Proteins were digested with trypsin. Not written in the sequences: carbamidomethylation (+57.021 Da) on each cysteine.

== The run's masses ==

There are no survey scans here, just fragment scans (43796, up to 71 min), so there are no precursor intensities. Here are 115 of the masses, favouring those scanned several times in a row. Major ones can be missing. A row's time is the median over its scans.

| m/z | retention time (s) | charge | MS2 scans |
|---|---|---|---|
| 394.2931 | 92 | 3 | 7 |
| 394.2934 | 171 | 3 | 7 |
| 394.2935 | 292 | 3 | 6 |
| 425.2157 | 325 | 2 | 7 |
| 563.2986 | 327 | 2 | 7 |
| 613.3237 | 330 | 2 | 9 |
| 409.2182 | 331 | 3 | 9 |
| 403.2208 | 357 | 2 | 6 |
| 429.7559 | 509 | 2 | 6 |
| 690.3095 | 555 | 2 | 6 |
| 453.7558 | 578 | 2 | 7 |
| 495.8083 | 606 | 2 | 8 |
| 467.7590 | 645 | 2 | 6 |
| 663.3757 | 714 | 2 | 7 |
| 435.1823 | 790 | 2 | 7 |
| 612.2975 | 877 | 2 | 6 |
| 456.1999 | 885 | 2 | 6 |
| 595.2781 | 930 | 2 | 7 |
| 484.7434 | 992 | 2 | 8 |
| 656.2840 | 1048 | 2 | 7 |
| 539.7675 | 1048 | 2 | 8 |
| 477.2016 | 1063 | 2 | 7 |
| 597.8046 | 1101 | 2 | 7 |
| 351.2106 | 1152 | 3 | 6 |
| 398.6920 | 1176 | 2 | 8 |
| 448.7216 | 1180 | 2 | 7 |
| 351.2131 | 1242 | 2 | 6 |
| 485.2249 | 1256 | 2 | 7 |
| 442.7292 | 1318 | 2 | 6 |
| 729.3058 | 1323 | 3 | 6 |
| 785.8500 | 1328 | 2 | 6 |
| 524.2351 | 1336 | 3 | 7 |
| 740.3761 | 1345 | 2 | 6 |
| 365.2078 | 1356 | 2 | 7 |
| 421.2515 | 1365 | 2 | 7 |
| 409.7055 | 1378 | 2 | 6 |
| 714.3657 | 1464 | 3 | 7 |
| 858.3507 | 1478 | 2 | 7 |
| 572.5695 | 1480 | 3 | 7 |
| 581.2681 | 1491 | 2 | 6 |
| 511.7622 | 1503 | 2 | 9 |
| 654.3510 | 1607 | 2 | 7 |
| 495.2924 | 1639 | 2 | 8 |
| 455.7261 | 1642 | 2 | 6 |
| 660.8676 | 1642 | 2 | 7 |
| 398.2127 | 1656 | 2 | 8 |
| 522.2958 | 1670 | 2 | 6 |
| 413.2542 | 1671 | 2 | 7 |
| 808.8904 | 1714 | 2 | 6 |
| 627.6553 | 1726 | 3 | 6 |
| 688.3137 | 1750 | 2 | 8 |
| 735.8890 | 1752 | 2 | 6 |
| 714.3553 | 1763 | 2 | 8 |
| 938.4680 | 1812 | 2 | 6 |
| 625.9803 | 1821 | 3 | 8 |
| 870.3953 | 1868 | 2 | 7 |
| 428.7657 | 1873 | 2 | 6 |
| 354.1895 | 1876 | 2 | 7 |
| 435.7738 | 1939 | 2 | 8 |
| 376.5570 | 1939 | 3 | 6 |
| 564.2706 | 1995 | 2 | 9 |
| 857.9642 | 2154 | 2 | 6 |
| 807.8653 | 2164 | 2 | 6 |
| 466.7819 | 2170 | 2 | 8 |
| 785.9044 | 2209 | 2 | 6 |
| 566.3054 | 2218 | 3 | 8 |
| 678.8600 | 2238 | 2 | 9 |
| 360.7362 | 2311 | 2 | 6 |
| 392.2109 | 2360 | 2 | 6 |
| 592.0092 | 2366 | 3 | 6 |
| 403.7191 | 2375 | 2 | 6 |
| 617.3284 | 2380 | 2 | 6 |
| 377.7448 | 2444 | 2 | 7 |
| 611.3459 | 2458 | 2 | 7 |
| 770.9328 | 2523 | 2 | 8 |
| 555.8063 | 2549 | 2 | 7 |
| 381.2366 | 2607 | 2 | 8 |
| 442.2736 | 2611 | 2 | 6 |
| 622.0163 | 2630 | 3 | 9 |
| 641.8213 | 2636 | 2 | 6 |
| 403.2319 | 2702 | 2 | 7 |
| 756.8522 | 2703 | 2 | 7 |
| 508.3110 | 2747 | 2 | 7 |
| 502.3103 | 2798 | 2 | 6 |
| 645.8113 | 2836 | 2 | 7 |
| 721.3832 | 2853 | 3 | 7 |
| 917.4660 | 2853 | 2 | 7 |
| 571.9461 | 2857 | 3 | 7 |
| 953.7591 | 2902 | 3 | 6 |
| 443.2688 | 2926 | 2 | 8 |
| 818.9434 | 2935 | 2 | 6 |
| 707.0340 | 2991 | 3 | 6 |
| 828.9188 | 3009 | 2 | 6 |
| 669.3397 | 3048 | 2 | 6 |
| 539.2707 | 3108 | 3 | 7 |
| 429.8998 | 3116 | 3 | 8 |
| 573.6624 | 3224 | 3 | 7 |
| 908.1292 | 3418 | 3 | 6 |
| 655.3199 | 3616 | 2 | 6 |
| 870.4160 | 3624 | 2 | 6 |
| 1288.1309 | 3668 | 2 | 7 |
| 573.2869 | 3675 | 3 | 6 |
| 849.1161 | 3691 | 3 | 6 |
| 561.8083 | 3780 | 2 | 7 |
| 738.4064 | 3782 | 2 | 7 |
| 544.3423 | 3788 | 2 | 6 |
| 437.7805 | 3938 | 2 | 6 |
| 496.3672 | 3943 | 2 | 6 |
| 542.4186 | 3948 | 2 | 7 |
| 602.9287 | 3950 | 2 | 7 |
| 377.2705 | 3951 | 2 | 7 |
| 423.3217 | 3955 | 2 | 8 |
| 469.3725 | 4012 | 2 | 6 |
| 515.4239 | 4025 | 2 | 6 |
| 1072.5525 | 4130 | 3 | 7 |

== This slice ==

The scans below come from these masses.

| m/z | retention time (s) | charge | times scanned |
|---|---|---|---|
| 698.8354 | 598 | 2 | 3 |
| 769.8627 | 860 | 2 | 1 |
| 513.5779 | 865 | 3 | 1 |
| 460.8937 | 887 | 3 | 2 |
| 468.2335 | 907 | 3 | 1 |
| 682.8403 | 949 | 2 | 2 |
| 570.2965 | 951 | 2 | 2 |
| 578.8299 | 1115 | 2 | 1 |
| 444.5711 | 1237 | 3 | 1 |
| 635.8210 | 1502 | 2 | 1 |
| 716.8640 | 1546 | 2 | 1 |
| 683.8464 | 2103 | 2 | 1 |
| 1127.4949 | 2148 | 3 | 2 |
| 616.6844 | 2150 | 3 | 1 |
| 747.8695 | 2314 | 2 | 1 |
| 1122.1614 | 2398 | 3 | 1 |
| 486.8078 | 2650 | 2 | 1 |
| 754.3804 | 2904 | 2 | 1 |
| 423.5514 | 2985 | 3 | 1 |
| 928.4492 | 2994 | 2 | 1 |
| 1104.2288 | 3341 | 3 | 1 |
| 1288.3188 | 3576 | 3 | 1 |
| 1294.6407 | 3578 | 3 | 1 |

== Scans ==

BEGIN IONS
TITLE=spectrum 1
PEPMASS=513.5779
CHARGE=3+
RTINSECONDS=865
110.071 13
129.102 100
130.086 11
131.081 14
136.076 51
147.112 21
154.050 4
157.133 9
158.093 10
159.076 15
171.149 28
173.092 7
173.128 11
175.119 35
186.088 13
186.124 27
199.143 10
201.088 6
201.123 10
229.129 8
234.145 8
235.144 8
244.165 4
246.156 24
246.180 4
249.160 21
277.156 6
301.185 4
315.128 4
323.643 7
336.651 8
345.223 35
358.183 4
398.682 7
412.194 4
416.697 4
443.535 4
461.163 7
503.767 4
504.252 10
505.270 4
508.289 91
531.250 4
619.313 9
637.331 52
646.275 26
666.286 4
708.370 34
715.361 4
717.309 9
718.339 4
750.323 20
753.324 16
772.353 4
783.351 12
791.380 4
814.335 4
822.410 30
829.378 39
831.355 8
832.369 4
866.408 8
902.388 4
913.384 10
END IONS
Assignments: y1 at 175.119 | y2 at 246.156 | y3 at 345.223 | y4 at 508.289 | y5 at 637.331 | y6 at 708.370 | y7 at 822.410 | b2 at 186.124 | b6 at 531.250 | b7 at 646.275 | b7++ at 323.643 | b8 at 717.309 | b9 at 831.355 | b10 at 902.388 | y1-NH3 at 158.093 | y2-NH3 at 229.129 | y5-H2O at 619.313 | b7-NH3++ at 315.128 | b9-NH3 at 814.335 | int(AE-CO) at 173.092 | int(AN) at 186.088 | int(AE) at 201.088 | immonium Y at 136.076
Candidates, best first:
1) GKSGSNDANAEYVAR [near certain, 99%]

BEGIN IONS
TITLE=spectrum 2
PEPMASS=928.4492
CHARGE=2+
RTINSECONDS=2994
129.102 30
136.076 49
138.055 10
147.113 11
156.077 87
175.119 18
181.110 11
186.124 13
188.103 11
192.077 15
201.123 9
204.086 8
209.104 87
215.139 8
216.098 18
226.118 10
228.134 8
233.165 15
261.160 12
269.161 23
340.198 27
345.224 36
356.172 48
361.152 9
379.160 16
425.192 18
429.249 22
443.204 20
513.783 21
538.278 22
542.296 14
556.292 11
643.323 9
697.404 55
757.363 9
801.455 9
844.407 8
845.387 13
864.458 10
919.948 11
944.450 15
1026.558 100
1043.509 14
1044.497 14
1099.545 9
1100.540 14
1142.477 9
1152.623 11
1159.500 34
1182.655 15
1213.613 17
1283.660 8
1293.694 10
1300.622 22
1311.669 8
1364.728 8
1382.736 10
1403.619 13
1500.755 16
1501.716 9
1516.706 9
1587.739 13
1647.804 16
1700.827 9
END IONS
Assignments: y1 at 156.077 | y2 at 269.161 | y3 at 340.198 | y6 at 697.404 | y10 at 1099.545 | y12 at 1300.622 | y15 at 1647.804 | b2 at 209.104 | b3 at 356.172 | b4 at 443.204 | b5 at 556.292 | b6 at 643.323 | b7 at 757.363 | b11 at 1159.500 | b13 at 1403.619 | b14 at 1516.706 | b15 at 1587.739 | b16 at 1700.827 | b4-H2O at 425.192 | b5-H2O at 538.278 | b11-NH3 at 1142.477 | a2 at 181.110 | precursor-NH3++ at 919.948 | int(SI) at 201.123 | int(FI-CO) at 233.165 | int(FI) at 261.160 | int(PFIA) at 429.249
Candidates, best first:
1) AHFSISNSAEDPFIAIH [near certain, 99%]

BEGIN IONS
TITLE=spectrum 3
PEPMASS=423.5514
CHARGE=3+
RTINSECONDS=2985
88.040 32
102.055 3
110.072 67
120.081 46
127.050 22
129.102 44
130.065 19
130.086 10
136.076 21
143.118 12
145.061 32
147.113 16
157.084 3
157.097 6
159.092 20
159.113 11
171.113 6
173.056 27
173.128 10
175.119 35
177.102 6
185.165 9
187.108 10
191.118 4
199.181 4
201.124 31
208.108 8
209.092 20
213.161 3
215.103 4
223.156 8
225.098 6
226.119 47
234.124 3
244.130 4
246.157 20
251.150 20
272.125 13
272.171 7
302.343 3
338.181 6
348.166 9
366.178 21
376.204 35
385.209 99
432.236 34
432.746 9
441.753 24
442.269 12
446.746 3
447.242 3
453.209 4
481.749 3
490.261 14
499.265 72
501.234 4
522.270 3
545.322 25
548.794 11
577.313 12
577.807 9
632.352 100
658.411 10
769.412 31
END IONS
Assignments: y1 at 175.119 | y2 at 246.157 | y3 at 432.236 | y4 at 545.322 | y5 at 632.352 | y6 at 769.412 | y6++ at 385.209 | y7++ at 441.753 | y8++ at 499.265 | y9++ at 548.794 | y10++ at 577.313 | b2 at 173.056 | b3 at 272.125 | y3-NH3++ at 208.108 | y6-H2O++ at 376.204 | y7-H2O++ at 432.746 | y8-H2O++ at 490.261 | a1 at 88.040 | a2 at 145.061 | a3 at 244.130 | int(GV-CO) at 129.102 | int(GV) at 157.097 | int(SL-CO) at 173.128 | int(VD-CO) at 187.108 | int(SL) at 201.124 | int(VD) at 215.103 | int(LH-CO) at 223.156 | int(HS) at 225.098 | int(LH) at 251.150 | int(LHS) at 338.181 | int(DLH) at 366.178 | int(DLHS) at 453.209 | immonium H at 110.072 | immonium W at 159.092
Candidates, best first:
1) DGVDLHSLWAR [near certain, 99%]

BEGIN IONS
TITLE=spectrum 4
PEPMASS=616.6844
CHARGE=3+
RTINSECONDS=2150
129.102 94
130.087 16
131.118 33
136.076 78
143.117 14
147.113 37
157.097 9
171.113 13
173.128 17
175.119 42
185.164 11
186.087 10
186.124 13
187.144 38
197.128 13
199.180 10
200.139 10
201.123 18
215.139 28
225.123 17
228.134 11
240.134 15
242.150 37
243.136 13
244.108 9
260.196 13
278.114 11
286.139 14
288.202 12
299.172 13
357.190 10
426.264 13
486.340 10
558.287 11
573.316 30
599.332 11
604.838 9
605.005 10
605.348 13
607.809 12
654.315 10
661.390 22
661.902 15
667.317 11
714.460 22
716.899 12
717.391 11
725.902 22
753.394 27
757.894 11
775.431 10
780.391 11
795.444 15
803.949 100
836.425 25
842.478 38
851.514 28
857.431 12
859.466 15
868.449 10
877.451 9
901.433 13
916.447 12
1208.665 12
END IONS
Assignments: y1 at 175.119 | y4 at 486.340 | y6 at 714.460 | y7 at 851.514 | y7++ at 426.264 | y10 at 1208.665 | y10++ at 604.838 | y11++ at 661.390 | y12++ at 725.902 | y13++ at 775.431 | y14++ at 803.949 | b2 at 242.150 | b3 at 299.172 | y12-H2O++ at 716.899 | y12-NH3++ at 717.391 | y14-NH3++ at 795.444 | y15-NH3++ at 859.466 | b2-NH3 at 225.123 | int(GVE) at 286.139
Candidates, best first:
1) LQGVEINDKHVEVIVR [near certain, 99%]

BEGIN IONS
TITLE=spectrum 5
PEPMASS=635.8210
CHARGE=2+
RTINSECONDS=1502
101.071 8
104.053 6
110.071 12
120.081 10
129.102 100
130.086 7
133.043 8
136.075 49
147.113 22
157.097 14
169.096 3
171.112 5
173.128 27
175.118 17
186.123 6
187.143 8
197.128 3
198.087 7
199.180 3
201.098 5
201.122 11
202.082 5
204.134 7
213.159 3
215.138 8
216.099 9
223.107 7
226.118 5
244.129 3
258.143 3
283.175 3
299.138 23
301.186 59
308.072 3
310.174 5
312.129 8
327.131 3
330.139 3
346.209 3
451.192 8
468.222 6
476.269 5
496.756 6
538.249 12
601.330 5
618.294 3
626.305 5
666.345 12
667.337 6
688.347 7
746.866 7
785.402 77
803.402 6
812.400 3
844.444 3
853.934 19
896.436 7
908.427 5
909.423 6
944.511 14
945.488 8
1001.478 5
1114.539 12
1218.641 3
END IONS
Assignments: y4 at 476.269 | y6 at 688.347 | y7 at 785.402 | y11 at 1114.539 | b2 at 157.097 | y8-NH3 at 896.436 | b6-H2O at 468.222 | a2 at 129.102 | a3 at 186.123 | int(GGS) at 202.082 | int(GGSQ) at 330.139 | int(PPDID) at 538.249 | int(PPDIDK) at 666.345 | immonium Q at 101.071
Candidates, best first:
1) GVGGSQPPDIDKT [toss-up, 50%]

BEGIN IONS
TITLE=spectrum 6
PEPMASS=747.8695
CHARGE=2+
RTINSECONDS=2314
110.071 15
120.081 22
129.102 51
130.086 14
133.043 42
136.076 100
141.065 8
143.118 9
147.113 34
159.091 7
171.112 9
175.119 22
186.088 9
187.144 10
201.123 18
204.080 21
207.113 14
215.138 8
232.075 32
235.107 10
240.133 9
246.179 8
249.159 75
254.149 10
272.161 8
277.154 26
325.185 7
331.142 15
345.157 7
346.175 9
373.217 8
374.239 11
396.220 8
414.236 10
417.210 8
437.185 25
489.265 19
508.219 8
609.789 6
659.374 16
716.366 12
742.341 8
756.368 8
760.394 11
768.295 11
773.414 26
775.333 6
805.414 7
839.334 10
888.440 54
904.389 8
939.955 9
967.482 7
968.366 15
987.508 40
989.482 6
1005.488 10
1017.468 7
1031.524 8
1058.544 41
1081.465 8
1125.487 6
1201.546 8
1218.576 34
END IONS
Assignments: y1 at 147.113 | y2 at 246.179 | y3 at 374.239 | y4 at 489.265 | y6 at 659.374 | y7 at 773.414 | y8 at 888.440 | y9 at 987.508 | y10 at 1058.544 | y11 at 1218.576 | y11++ at 609.789 | b2 at 277.154 | b3 at 437.185 | b4 at 508.219 | y1-H2O at 129.102 | y1-NH3 at 130.086 | y11-NH3 at 1201.546 | a2 at 249.159 | int(CA-CO) at 204.080 | int(CA) at 232.075 | int(CAV) at 331.142 | int(LCA) at 345.157 | immonium C(cam) at 133.043 | immonium Y at 136.076
Candidates, best first:
1) YLCAVDNGIDQVK [near certain, 99%]
Likely co-fragmented peptide: GLTAAIEAADQM(ox)CK (2+, m/z 747.84): b2 at 171.112 | b3 at 272.161 | b5 at 414.236 | y6 at 768.295 | y7 at 839.334 | y9 at 1081.465

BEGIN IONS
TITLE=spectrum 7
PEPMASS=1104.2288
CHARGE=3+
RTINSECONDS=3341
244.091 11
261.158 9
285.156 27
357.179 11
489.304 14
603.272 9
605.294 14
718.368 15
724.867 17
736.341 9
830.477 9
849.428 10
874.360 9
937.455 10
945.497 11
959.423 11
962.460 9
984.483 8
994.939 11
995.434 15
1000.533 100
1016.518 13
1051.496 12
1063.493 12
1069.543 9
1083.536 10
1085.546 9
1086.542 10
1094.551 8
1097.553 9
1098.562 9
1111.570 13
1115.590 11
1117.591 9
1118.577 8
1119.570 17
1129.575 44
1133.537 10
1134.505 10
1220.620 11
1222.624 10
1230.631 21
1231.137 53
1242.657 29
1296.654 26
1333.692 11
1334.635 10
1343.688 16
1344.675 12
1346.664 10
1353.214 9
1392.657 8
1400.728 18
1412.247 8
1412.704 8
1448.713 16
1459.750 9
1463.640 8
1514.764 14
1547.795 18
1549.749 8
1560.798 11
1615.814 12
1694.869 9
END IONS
Assignments: y5 at 489.304 | y10 at 1000.533 | y11 at 1129.575 | y12 at 1242.657 | y14 at 1400.728 | y15 at 1514.764 | y16 at 1615.814 | b3 at 285.156 | b10 at 1119.570 | b11 at 1220.620 | b12 at 1333.692 | b13 at 1448.713 | b13++ at 724.867 | b14 at 1547.795 | b15 at 1694.869 | y11-H2O at 1111.570
Candidates, best first:
1) VGQVTDYDKLTLDVFTNGTLEPDEAVSLAAK as its M+1 isotope [very likely, 90%]

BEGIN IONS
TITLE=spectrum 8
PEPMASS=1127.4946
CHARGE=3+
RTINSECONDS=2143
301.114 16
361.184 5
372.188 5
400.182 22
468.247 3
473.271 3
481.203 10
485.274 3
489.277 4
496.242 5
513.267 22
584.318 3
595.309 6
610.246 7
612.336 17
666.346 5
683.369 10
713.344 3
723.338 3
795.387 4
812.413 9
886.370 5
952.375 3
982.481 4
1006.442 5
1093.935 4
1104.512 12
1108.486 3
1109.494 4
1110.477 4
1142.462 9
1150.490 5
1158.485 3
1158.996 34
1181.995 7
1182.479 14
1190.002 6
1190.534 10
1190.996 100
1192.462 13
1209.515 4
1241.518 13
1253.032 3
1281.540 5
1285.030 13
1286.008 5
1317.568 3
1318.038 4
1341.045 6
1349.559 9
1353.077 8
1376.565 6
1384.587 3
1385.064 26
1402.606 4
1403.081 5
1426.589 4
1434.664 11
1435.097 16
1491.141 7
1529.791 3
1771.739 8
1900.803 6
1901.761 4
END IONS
Assignments: y3 at 361.184 | y4 at 489.277 | y9 at 1006.442 | y11 at 1281.540 | y15 at 1771.739 | y15++ at 886.370 | y16 at 1900.803 | y19++ at 1093.935 | y20++ at 1142.462 | y21++ at 1190.996 | y22++ at 1241.518 | y23++ at 1285.030 | y24++ at 1349.559 | y25++ at 1385.064 | y27++ at 1491.141 | b3 at 301.114 | b4 at 400.182 | b5 at 513.267 | b6 at 612.336 | b7 at 683.369 | b8 at 812.413 | y21-CH4SO++ at 1158.996 | y21-H2O++ at 1181.995 | y21-NH3++ at 1182.479 | y22-CH4SO++ at 1209.515 | y23-CH4SO++ at 1253.032 | y24-NH3++ at 1341.045 | y25-CH4SO++ at 1353.077 | y25-NH3++ at 1376.565 | b5-NH3 at 496.242 | b6-NH3 at 595.309 | b7-NH3 at 666.346 | b8-NH3 at 795.387 | b10-H2O at 982.481 | a4 at 372.188 | a5 at 485.274 | int(PPGND) at 481.203 | int(PPGNDE) at 610.246
Candidates, best first:
1) NADVLVAESTPPGNDEPYTEQM(ox)GNCGEKGER [near certain, 99%]

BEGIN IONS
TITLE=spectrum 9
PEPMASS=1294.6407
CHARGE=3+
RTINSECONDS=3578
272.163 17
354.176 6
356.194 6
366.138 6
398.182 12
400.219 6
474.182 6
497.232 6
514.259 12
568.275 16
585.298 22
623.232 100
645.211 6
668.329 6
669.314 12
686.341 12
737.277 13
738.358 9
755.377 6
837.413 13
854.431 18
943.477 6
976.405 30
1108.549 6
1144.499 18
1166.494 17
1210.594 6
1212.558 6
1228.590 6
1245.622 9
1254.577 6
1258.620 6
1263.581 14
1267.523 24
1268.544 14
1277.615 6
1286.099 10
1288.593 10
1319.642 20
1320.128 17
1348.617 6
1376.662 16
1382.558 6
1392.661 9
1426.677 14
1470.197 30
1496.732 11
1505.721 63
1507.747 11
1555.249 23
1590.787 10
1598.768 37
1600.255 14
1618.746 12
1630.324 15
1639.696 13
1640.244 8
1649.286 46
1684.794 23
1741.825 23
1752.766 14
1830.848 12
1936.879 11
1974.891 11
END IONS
Assignments: y6 at 623.232 | y7 at 737.277 | y10 at 976.405 | y12 at 1144.499 | y14 at 1382.558 | y16 at 1639.696 | y17 at 1752.766 | y19 at 1936.879 | y24++ at 1212.558 | y26++ at 1319.642 | y28++ at 1426.677 | y29++ at 1470.197 | y30++ at 1505.721 | y31++ at 1555.249 | y32++ at 1598.768 | y33++ at 1649.286 | y34++ at 1684.794 | y35++ at 1741.825 | b3 at 272.163 | b4 at 400.219 | b5 at 514.259 | b6 at 585.298 | b7 at 686.341 | b10 at 943.477 | b33++ at 1630.324 | y25-NH3++ at 1254.577 | y30-H2O++ at 1496.732 | b5-NH3 at 497.232 | b6-NH3 at 568.275 | b7-H2O at 668.329 | b7-NH3 at 669.314 | b8-H2O at 755.377 | b9-H2O at 854.431 | int(PAAN) at 354.176 | int(LQN) at 356.194 | int(PGMGM) at 474.182
Candidates, best first:
1) SALQNATSVASTLLTTESAVAIIKEDTPAPAANPGMGMM, carrying a sodium ion in place of a proton (+21.982 Da) at an undetermined site [very likely, 90%]

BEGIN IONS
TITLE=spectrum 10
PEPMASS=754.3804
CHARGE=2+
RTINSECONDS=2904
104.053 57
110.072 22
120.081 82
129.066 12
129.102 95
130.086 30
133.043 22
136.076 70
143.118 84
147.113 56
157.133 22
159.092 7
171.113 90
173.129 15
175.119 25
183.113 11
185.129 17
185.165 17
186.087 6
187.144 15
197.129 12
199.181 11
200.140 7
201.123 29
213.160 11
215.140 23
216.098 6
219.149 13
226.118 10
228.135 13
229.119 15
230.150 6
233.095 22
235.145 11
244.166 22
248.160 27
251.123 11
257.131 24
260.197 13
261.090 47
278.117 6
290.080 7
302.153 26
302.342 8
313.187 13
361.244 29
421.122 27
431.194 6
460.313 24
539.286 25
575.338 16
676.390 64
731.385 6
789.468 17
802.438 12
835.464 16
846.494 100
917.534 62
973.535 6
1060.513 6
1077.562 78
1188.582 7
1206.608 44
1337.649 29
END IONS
Assignments: y1 at 147.113 | y2 at 248.160 | y3 at 361.244 | y4 at 460.313 | y5 at 575.338 | y6 at 676.390 | y7 at 789.468 | y8 at 846.494 | y9 at 917.534 | y10 at 1077.562 | y10++ at 539.286 | y11 at 1206.608 | y12 at 1337.649 | b2 at 171.113 | b3 at 302.153 | b4 at 431.194 | y1-H2O at 129.102 | y1-NH3 at 130.086 | y2-H2O at 230.150 | y11-H2O at 1188.582 | a2 at 143.118 | int(AG) at 129.066 | int(VL-CO) at 185.165 | int(IT-CO) at 187.144 | int(IT-H2O) at 197.129 | int(VL) at 213.160 | int(IT) at 215.140 | int(ME-CO) at 233.095 | int(ME) at 261.090 | int(EC) at 290.080 | int(MEC) at 421.122 | immonium M at 104.053 | immonium C(cam) at 133.043
Candidates, best first:
1) AVMECAGITDVLTK [near certain, 99%]

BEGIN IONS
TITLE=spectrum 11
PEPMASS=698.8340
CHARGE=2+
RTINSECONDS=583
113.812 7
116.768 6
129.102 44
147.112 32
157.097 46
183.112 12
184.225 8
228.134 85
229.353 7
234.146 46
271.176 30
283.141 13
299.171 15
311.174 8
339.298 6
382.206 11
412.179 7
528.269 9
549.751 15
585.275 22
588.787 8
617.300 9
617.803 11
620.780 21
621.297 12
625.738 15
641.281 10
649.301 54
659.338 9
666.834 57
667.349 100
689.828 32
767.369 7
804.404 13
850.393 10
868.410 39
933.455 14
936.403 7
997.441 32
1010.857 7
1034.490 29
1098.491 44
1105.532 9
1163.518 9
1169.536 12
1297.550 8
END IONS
Assignments: y1 at 147.112 | y6 at 767.369 | y7 at 868.410 | y8 at 997.441 | y9 at 1098.491 | y9++ at 549.751 | y10 at 1169.536 | y10++ at 585.275 | y11++ at 620.780 | y12++ at 649.301 | b2 at 157.097 | b3 at 228.134 | b4 at 299.171 | y5-NH3 at 621.297 | y7-H2O at 850.393 | b5-H2O at 382.206 | a2 at 129.102 | a4 at 271.176 | precursor-H2O++ at 689.828
Candidates, best first:
1) VGAATETEM(diox)KEAK [very likely, 85%]

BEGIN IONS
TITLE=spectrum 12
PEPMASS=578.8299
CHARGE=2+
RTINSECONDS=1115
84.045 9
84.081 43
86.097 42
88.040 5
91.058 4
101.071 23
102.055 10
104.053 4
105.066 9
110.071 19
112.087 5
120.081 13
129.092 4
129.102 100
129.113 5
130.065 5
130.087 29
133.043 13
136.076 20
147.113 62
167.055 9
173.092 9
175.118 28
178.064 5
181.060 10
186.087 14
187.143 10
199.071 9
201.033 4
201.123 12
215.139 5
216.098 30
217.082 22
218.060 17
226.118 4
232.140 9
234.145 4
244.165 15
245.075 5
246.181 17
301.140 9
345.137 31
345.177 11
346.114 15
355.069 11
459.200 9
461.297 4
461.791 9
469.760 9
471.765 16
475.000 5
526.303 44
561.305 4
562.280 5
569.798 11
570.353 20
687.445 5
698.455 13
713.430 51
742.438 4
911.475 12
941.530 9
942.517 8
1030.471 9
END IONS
Assignments: y1 at 147.113 | y2 at 246.181 | y6 at 570.353 | y7 at 698.455 | b2 at 218.060 | b3 at 346.114 | b4 at 459.200 | b9 at 911.475 | y1-H2O at 129.102 | y1-NH3 at 130.087 | y9-NH3++ at 461.791 | int(PGA) at 226.118 | immonium Q-NH3 at 84.045 | immonium K-NH3 at 84.081 | immonium L/I at 86.097 | immonium Q at 101.071 | immonium C(cam) at 133.043
Candidates, best first:
1) GCQIKPGAVVK [near certain, 99%]

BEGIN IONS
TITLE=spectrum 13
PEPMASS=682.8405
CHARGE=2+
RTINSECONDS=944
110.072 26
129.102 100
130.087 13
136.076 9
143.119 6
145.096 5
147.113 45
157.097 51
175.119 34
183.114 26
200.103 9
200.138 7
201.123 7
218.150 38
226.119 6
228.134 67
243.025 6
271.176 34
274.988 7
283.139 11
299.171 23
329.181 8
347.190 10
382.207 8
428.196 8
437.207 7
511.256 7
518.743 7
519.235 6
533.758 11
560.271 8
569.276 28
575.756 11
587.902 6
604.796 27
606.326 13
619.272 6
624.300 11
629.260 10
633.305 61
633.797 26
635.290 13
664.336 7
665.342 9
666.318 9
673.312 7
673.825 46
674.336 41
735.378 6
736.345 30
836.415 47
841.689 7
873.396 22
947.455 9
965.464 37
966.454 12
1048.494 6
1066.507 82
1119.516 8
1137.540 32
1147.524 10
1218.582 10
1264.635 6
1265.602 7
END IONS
Relative to scan 11, this peptide measures about 31.99 Da lighter. Recurring here: that scan's b2, b3, b4 and y1. Moved by the same mass, divided by the ion's charge: scan 11's y7 to 836.415, y8 to 965.464, y9 to 1066.507, y9++ to 533.758, y10 to 1137.540.
Assignments: y1 at 147.113 | y2 at 218.150 | y3 at 347.190 | y5 at 606.326 | y7 at 836.415 | y8 at 965.464 | y9 at 1066.507 | y9++ at 533.758 | y10 at 1137.540 | y10++ at 569.276 | y11++ at 604.796 | y12 at 1265.602 | y12++ at 633.305 | b2 at 157.097 | b3 at 228.134 | b4 at 299.171 | b11 at 1147.524 | y1-NH3 at 130.087 | y2-NH3 at 201.123 | y3-H2O at 329.181 | y8-H2O at 947.455 | y9-H2O at 1048.494 | y10-H2O++ at 560.271 | y12-H2O++ at 624.300 | b5-H2O at 382.207 | b6-H2O at 511.256 | a2 at 129.102 | a3 at 200.138 | a4 at 271.176 | int(GAA) at 200.103
Candidates, best first:
1) VGAATETEMKEAK [near certain, 99%]

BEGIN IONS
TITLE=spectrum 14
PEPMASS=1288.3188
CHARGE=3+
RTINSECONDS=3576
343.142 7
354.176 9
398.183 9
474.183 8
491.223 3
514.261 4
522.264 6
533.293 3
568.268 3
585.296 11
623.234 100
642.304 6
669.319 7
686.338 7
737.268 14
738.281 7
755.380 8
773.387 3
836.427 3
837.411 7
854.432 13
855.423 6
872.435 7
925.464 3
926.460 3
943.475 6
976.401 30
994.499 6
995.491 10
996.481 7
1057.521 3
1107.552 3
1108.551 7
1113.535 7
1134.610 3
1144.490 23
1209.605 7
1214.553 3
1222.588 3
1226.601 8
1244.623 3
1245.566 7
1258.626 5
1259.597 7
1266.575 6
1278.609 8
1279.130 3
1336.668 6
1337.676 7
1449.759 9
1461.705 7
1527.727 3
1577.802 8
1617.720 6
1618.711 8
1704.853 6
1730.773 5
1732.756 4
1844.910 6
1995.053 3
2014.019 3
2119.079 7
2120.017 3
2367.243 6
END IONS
Assignments: y6 at 623.234 | y7 at 737.268 | y10 at 976.401 | y12 at 1144.490 | y13 at 1245.566 | y16 at 1617.720 | y17 at 1730.773 | y20 at 2014.019 | b5 at 514.261 | b6 at 585.296 | b7 at 686.338 | b8 at 773.387 | b9 at 872.435 | b10 at 943.475 | b6-NH3 at 568.268 | b7-NH3 at 669.319 | b8-H2O at 755.380 | b9-H2O at 854.432 | b9-NH3 at 855.423 | b10-H2O at 925.464 | b10-NH3 at 926.460 | b12-H2O at 1113.535 | int(PGMG) at 343.142 | int(PAAN) at 354.176 | int(PGMGM) at 474.183 | int(PAPAAN) at 522.264 | y16 iso1 at 1618.711
Candidates, best first:
1) SALQNATSVASTLLTTESAVAIIKEDTPAPAANPGMGMM as its M+3 isotope [very likely, 90%]

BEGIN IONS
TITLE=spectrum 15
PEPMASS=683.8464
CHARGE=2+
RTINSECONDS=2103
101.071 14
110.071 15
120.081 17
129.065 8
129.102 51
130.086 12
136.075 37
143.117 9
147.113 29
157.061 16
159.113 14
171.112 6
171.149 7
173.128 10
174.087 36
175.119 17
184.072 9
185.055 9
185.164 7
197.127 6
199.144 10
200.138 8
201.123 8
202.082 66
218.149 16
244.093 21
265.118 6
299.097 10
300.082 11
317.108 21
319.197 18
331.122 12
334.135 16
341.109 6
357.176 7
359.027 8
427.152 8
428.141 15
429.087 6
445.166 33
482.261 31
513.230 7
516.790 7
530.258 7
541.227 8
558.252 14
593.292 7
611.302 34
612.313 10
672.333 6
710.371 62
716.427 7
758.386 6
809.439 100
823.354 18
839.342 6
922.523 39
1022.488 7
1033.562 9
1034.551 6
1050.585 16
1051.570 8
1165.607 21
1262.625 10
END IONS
Assignments: y1 at 147.113 | y2 at 218.149 | y3 at 319.197 | y4 at 482.261 | y5 at 611.302 | y6 at 710.371 | y7 at 809.439 | y8 at 922.523 | y9 at 1050.585 | y10 at 1165.607 | b2 at 202.082 | b3 at 317.108 | b4 at 445.166 | b5 at 558.252 | y1-H2O at 129.102 | y1-NH3 at 130.086 | y2-H2O at 200.138 | y2-NH3 at 201.123 | y5-H2O at 593.292 | y9-NH3 at 1033.562 | y9-H2O++ at 516.790 | b2-H2O at 184.072 | b2-NH3 at 185.055 | b3-H2O at 299.097 | b3-NH3 at 300.082 | b4-H2O at 427.152 | b4-NH3 at 428.141 | b5-NH3 at 541.227 | a2 at 174.087 | a5 at 530.258 | int(VV-CO) at 171.149 | int(VV) at 199.144 | int(DQ) at 244.093 | int(YT) at 265.118 | int(SDQ) at 331.122 | int(DQI) at 357.176 | immonium Q at 101.071 | immonium Y at 136.075
Candidates, best first:
1) NSDQIVVEYTAK [near certain, 99%]

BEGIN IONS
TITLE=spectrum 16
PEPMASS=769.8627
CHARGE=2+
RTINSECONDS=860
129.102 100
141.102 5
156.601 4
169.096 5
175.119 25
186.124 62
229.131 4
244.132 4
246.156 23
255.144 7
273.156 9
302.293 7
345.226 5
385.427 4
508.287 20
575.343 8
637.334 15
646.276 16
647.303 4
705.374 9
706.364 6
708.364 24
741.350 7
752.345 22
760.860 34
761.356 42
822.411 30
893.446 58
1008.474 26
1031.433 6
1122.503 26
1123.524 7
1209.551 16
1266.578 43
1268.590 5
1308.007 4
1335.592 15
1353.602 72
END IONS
Same neutral mass as scan 1, in a different charge state and at about the same time. Shared peaks include that scan's b7, y1, y2, y3, y4, y5, y6 and y7.
Assignments: y1 at 175.119 | y2 at 246.156 | y3 at 345.226 | y4 at 508.287 | y5 at 637.334 | y6 at 708.364 | y7 at 822.411 | y8 at 893.446 | y9 at 1008.474 | y10 at 1122.503 | y11 at 1209.551 | y12 at 1266.578 | y13 at 1353.602 | y14++ at 741.350 | b2 at 186.124 | b3 at 273.156 | b7 at 646.276 | b11 at 1031.433 | y2-NH3 at 229.131 | y13-H2O at 1335.592 | b2-NH3 at 169.096 | b3-H2O at 255.144 | precursor-H2O++ at 760.860 | precursor-NH3++ at 761.356
Candidates, best first:
1) GKSGSNDANAEYVAR [near certain, 99%]

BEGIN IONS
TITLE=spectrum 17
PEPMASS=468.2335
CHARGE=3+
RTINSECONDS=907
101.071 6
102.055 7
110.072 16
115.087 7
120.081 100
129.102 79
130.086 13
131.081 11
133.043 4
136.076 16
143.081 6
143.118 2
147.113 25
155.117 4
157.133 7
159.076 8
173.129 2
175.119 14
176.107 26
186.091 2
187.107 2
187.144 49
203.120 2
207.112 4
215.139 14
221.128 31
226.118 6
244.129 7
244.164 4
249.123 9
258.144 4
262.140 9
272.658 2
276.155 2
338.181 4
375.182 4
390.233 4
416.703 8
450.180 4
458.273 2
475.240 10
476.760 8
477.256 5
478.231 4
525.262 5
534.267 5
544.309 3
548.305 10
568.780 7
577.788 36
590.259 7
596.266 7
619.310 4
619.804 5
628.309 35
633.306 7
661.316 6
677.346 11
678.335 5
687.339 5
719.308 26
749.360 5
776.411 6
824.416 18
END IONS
Assignments: y1 at 147.113 | y2 at 262.140 | y3 at 390.233 | y5 at 548.305 | y6 at 677.346 | y7 at 824.416 | y8++ at 476.760 | y9++ at 534.267 | y10++ at 577.788 | y11++ at 628.309 | b2 at 249.123 | y1-H2O at 129.102 | y1-NH3 at 130.086 | y2-H2O at 244.129 | y3-NH3++ at 187.107 | y9-H2O++ at 525.262 | y10-H2O++ at 568.780 | y11-H2O++ at 619.310 | y11-NH3++ at 619.804 | a2 at 221.128 | int(SA-CO) at 131.081 | int(SA) at 159.076 | int(SDKF) at 478.231 | immonium E at 102.055 | immonium F at 120.081
Candidates, best first:
1) FTSDKFESAKDK [near certain, 99%]

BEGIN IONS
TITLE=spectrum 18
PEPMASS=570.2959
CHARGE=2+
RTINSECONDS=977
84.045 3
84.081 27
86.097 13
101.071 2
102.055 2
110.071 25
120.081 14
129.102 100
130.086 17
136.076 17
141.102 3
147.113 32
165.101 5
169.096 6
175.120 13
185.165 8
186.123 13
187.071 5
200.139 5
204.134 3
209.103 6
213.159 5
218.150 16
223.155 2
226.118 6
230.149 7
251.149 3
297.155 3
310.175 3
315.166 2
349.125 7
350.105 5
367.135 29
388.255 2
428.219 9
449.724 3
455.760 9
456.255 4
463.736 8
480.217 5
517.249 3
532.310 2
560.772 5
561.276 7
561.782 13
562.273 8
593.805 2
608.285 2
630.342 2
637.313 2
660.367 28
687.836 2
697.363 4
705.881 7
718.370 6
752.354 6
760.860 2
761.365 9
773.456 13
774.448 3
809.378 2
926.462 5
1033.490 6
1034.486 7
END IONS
Assignments: y1 at 147.113 | y2 at 218.150 | y6 at 532.310 | y8 at 660.367 | y9 at 773.456 | y10++ at 455.760 | b3 at 367.135 | b4 at 480.217 | b6 at 608.285 | y1-H2O at 129.102 | y1-NH3 at 130.086 | y2-H2O at 200.139 | b3-H2O at 349.125 | b3-NH3 at 350.105 | precursor-NH3++ at 561.782 | int(AGSV) at 315.166 | immonium K-NH3 at 84.081 | immonium L/I at 86.097 | immonium H at 110.071
Candidates, best first:
1) DNHIGAAGSVAK [very likely, 90%]

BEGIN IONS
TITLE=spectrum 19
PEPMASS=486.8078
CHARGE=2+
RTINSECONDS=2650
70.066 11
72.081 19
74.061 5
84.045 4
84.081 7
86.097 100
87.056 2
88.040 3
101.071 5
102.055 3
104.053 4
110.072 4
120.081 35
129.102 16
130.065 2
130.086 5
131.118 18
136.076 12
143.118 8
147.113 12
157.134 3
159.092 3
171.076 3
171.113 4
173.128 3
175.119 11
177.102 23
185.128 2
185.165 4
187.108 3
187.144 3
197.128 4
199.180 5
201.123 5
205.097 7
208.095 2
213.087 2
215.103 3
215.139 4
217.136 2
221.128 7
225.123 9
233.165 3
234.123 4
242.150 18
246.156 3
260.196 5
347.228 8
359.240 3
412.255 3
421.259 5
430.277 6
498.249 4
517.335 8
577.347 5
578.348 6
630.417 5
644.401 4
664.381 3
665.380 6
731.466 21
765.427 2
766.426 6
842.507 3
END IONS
Assignments: y1 at 147.113 | y2 at 260.196 | y3 at 347.228 | y5 at 517.335 | y6 at 630.417 | y7 at 731.466 | b2 at 242.150 | y1-H2O at 129.102 | y1-NH3 at 130.086 | y8-H2O++ at 421.259 | b2-NH3 at 225.123 | immonium T at 74.061 | immonium Q-NH3 at 84.045 | immonium K-NH3 at 84.081 | immonium L/I at 86.097 | immonium Q at 101.071
Candidates, best first:
1) LQTLGLSLK [near certain, 99%]

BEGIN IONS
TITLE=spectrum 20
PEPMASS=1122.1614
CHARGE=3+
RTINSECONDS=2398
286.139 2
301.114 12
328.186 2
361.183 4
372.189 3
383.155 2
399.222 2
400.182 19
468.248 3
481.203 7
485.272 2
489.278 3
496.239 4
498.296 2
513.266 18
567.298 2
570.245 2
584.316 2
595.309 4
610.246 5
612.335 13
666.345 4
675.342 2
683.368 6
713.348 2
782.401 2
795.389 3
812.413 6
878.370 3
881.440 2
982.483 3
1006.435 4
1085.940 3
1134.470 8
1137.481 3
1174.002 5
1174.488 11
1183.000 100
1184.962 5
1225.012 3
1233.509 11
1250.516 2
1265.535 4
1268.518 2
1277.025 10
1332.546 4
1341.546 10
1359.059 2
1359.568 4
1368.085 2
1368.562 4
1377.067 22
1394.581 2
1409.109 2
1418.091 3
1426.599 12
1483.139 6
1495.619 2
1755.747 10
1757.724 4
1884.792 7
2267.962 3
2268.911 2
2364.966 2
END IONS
Compared with scan 8, the neutral mass is about 16.00 Da lighter. Recurring here: scan 8's b4, b5, b6, b7, b8, y3, y4 and y9. Shifted by that mass, divided by the ion's charge: scan 8's y11 to 1265.535, y15 to 1755.747, y15++ to 878.370, y16 to 1884.792, y19++ to 1085.940.
Assignments: y3 at 361.183 | y4 at 489.278 | y6 at 675.342 | y9 at 1006.435 | y10 at 1137.481 | y11 at 1265.535 | y12 at 1394.581 | y13 at 1495.619 | y15 at 1755.747 | y15++ at 878.370 | y16 at 1884.792 | y19++ at 1085.940 | y20 at 2267.962 | y20++ at 1134.470 | y21 at 2364.966 | y21++ at 1183.000 | y22++ at 1233.509 | y23++ at 1277.025 | y24++ at 1341.546 | y25++ at 1377.067 | y26++ at 1426.599 | y27++ at 1483.139 | b3 at 301.114 | b4 at 400.182 | b5 at 513.266 | b6 at 612.335 | b7 at 683.368 | b8 at 812.413 | y21-H2O++ at 1174.002 | y21-NH3++ at 1174.488 | y22-NH3++ at 1225.012 | y23-NH3++ at 1268.518 | y24-H2O++ at 1332.546 | y25-H2O++ at 1368.085 | y25-NH3++ at 1368.562 | y26-NH3++ at 1418.091 | b4-NH3 at 383.155 | b5-NH3 at 496.239 | b6-NH3 at 595.309 | b7-NH3 at 666.345 | b8-NH3 at 795.389 | b9-H2O at 881.440 | b10-H2O at 982.483 | a4 at 372.189 | a5 at 485.272 | int(ADV) at 286.139 | int(DVL) at 328.186 | int(ADVL) at 399.222 | int(PPGND) at 481.203 | int(PPGNDE) at 610.246
Candidates, best first:
1) NADVLVAESTPPGNDEPYTEQMGNCGEKGER [near certain, 99%]

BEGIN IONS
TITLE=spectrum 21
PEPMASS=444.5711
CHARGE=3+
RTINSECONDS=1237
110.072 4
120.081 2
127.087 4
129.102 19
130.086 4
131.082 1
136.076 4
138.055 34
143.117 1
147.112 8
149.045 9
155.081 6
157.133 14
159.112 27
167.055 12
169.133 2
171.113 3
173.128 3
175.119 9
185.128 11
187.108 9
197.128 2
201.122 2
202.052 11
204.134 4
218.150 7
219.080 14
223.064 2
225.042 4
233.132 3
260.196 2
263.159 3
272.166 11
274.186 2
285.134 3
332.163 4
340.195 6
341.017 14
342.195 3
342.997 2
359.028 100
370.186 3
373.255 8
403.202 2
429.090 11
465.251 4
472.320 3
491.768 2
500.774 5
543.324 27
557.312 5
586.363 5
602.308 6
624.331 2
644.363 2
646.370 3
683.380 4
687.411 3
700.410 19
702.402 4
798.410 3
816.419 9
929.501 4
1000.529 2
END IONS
Assignments: y1 at 147.112 | y2 at 204.134 | y5 at 543.324 | y5++ at 272.166 | y8 at 816.419 | y9 at 929.501 | y9++ at 465.251 | y10 at 1000.529 | y10++ at 500.774 | y11++ at 557.312 | b2 at 219.080 | b3 at 332.163 | b4 at 403.202 | y1-H2O at 129.102 | y1-NH3 at 130.086 | y2-NH3 at 187.108 | y7-H2O at 683.380 | y7-H2O++ at 342.195 | y8-H2O at 798.410 | y10-H2O++ at 491.768 | b2-CH4SO at 155.081 | b7-CH4SO at 624.331 | int(PNK) at 340.195
Candidates, best first:
1) AM(ox)IALDGTPNKGK [near certain, 99%]

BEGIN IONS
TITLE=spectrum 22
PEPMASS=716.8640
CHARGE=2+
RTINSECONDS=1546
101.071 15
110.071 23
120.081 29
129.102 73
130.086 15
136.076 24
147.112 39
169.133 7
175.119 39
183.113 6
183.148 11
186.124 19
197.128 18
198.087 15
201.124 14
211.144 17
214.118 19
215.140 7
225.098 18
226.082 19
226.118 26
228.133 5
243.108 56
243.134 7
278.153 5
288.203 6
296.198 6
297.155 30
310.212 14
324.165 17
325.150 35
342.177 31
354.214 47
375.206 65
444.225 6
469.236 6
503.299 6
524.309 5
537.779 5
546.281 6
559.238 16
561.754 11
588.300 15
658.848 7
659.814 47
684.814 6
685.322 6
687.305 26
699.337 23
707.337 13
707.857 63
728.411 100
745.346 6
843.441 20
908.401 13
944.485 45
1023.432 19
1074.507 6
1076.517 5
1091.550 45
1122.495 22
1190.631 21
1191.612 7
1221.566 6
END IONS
Assignments: y1 at 147.112 | y2 at 278.153 | y3 at 375.206 | y4 at 503.299 | y6 at 728.411 | y7 at 843.441 | y8 at 944.485 | y9 at 1091.550 | y9++ at 546.281 | y10 at 1190.631 | b2 at 243.108 | b3 at 342.177 | y1-H2O at 129.102 | y1-NH3 at 130.086 | b2-H2O at 225.098 | b2-NH3 at 226.082 | b3-H2O at 324.165 | b3-NH3 at 325.150 | b6-H2O at 687.305 | a1 at 101.071 | precursor-H2O++ at 707.857 | int(NV-CO) at 186.124 | int(NV) at 214.118 | int(PQ) at 226.118 | int(PQK) at 354.214 | immonium F at 120.081
Candidates, best first:
1) QNVFTDPQKPMK [near certain, 99%]

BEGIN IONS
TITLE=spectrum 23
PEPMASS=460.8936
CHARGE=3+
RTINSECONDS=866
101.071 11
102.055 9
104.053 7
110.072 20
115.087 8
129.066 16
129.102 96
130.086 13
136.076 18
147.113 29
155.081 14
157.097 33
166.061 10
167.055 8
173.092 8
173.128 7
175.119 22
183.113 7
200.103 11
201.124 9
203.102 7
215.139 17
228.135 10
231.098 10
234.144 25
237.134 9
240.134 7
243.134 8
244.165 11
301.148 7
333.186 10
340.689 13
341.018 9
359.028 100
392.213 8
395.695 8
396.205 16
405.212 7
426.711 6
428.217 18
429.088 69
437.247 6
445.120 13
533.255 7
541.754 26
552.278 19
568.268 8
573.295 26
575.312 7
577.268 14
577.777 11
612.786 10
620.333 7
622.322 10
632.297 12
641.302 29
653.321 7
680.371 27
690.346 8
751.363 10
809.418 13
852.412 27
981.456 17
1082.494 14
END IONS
Against scan 13, this peptide measures about 15.99 Da heavier. The peaks in common include scan 13's b2, b3 and y1. Shifted by that mass, divided by the ion's charge: scan 13's y5 to 622.322, y7 to 852.412, y8 to 981.456, y9 to 1082.494, y9++ to 541.754.
Assignments: y1 at 147.113 | y5 at 622.322 | y6 at 751.363 | y7 at 852.412 | y7++ at 426.711 | y8 at 981.456 | y9 at 1082.494 | y9++ at 541.754 | y10++ at 577.268 | y11++ at 612.786 | y12++ at 641.302 | b2 at 157.097 | b3 at 228.135 | y1-NH3 at 130.086 | y2-NH3 at 201.124 | y10-H2O++ at 568.268 | y12-H2O++ at 632.297 | a2 at 129.102 | int(GAA) at 200.103 | int(GAAT) at 301.148 | immonium E at 102.055 | immonium M at 104.053
Candidates, best first:
1) VGAATETEM(ox)KEAK [near certain, 99%]

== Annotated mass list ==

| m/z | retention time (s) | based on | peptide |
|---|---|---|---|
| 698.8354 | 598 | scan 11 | VGAATETEM(diox)KEAK |
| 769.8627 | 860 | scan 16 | GKSGSNDANAEYVAR |
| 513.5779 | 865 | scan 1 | GKSGSNDANAEYVAR |
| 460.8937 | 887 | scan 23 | VGAATETEM(ox)KEAK |
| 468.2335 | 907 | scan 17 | FTSDKFESAKDK |
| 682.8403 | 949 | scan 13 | VGAATETEMKEAK |
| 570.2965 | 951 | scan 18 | DNHIGAAGSVAK |
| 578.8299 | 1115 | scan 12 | GCQIKPGAVVK |
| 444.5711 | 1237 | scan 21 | AM(ox)IALDGTPNKGK |
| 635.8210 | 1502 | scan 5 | GVGGSQPPDIDKT (only a guess) |
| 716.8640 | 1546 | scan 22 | QNVFTDPQKPMK |
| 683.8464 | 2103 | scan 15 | NSDQIVVEYTAK |
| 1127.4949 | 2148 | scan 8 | NADVLVAESTPPGNDEPYTEQM(ox)GNCGEKGER |
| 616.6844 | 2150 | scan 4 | LQGVEINDKHVEVIVR |
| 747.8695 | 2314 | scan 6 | YLCAVDNGIDQVK |
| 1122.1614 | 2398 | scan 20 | NADVLVAESTPPGNDEPYTEQMGNCGEKGER |
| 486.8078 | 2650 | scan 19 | LQTLGLSLK |
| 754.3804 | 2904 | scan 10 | AVMECAGITDVLTK |
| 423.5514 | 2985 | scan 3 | DGVDLHSLWAR |
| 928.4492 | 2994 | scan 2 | AHFSISNSAEDPFIAIH |
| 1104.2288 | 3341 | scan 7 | VGQVTDYDKLTLDVFTNGTLEPDEAVSLAAK as its M+1 isotope |
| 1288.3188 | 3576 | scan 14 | SALQNATSVASTLLTTESAVAIIKEDTPAPAANPGMGMM as its M+3 isotope |
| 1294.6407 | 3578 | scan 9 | SALQNATSVASTLLTTESAVAIIKEDTPAPAANPGMGMM, carrying a sodium ion in place of a proton (+21.982 Da) at an undetermined site |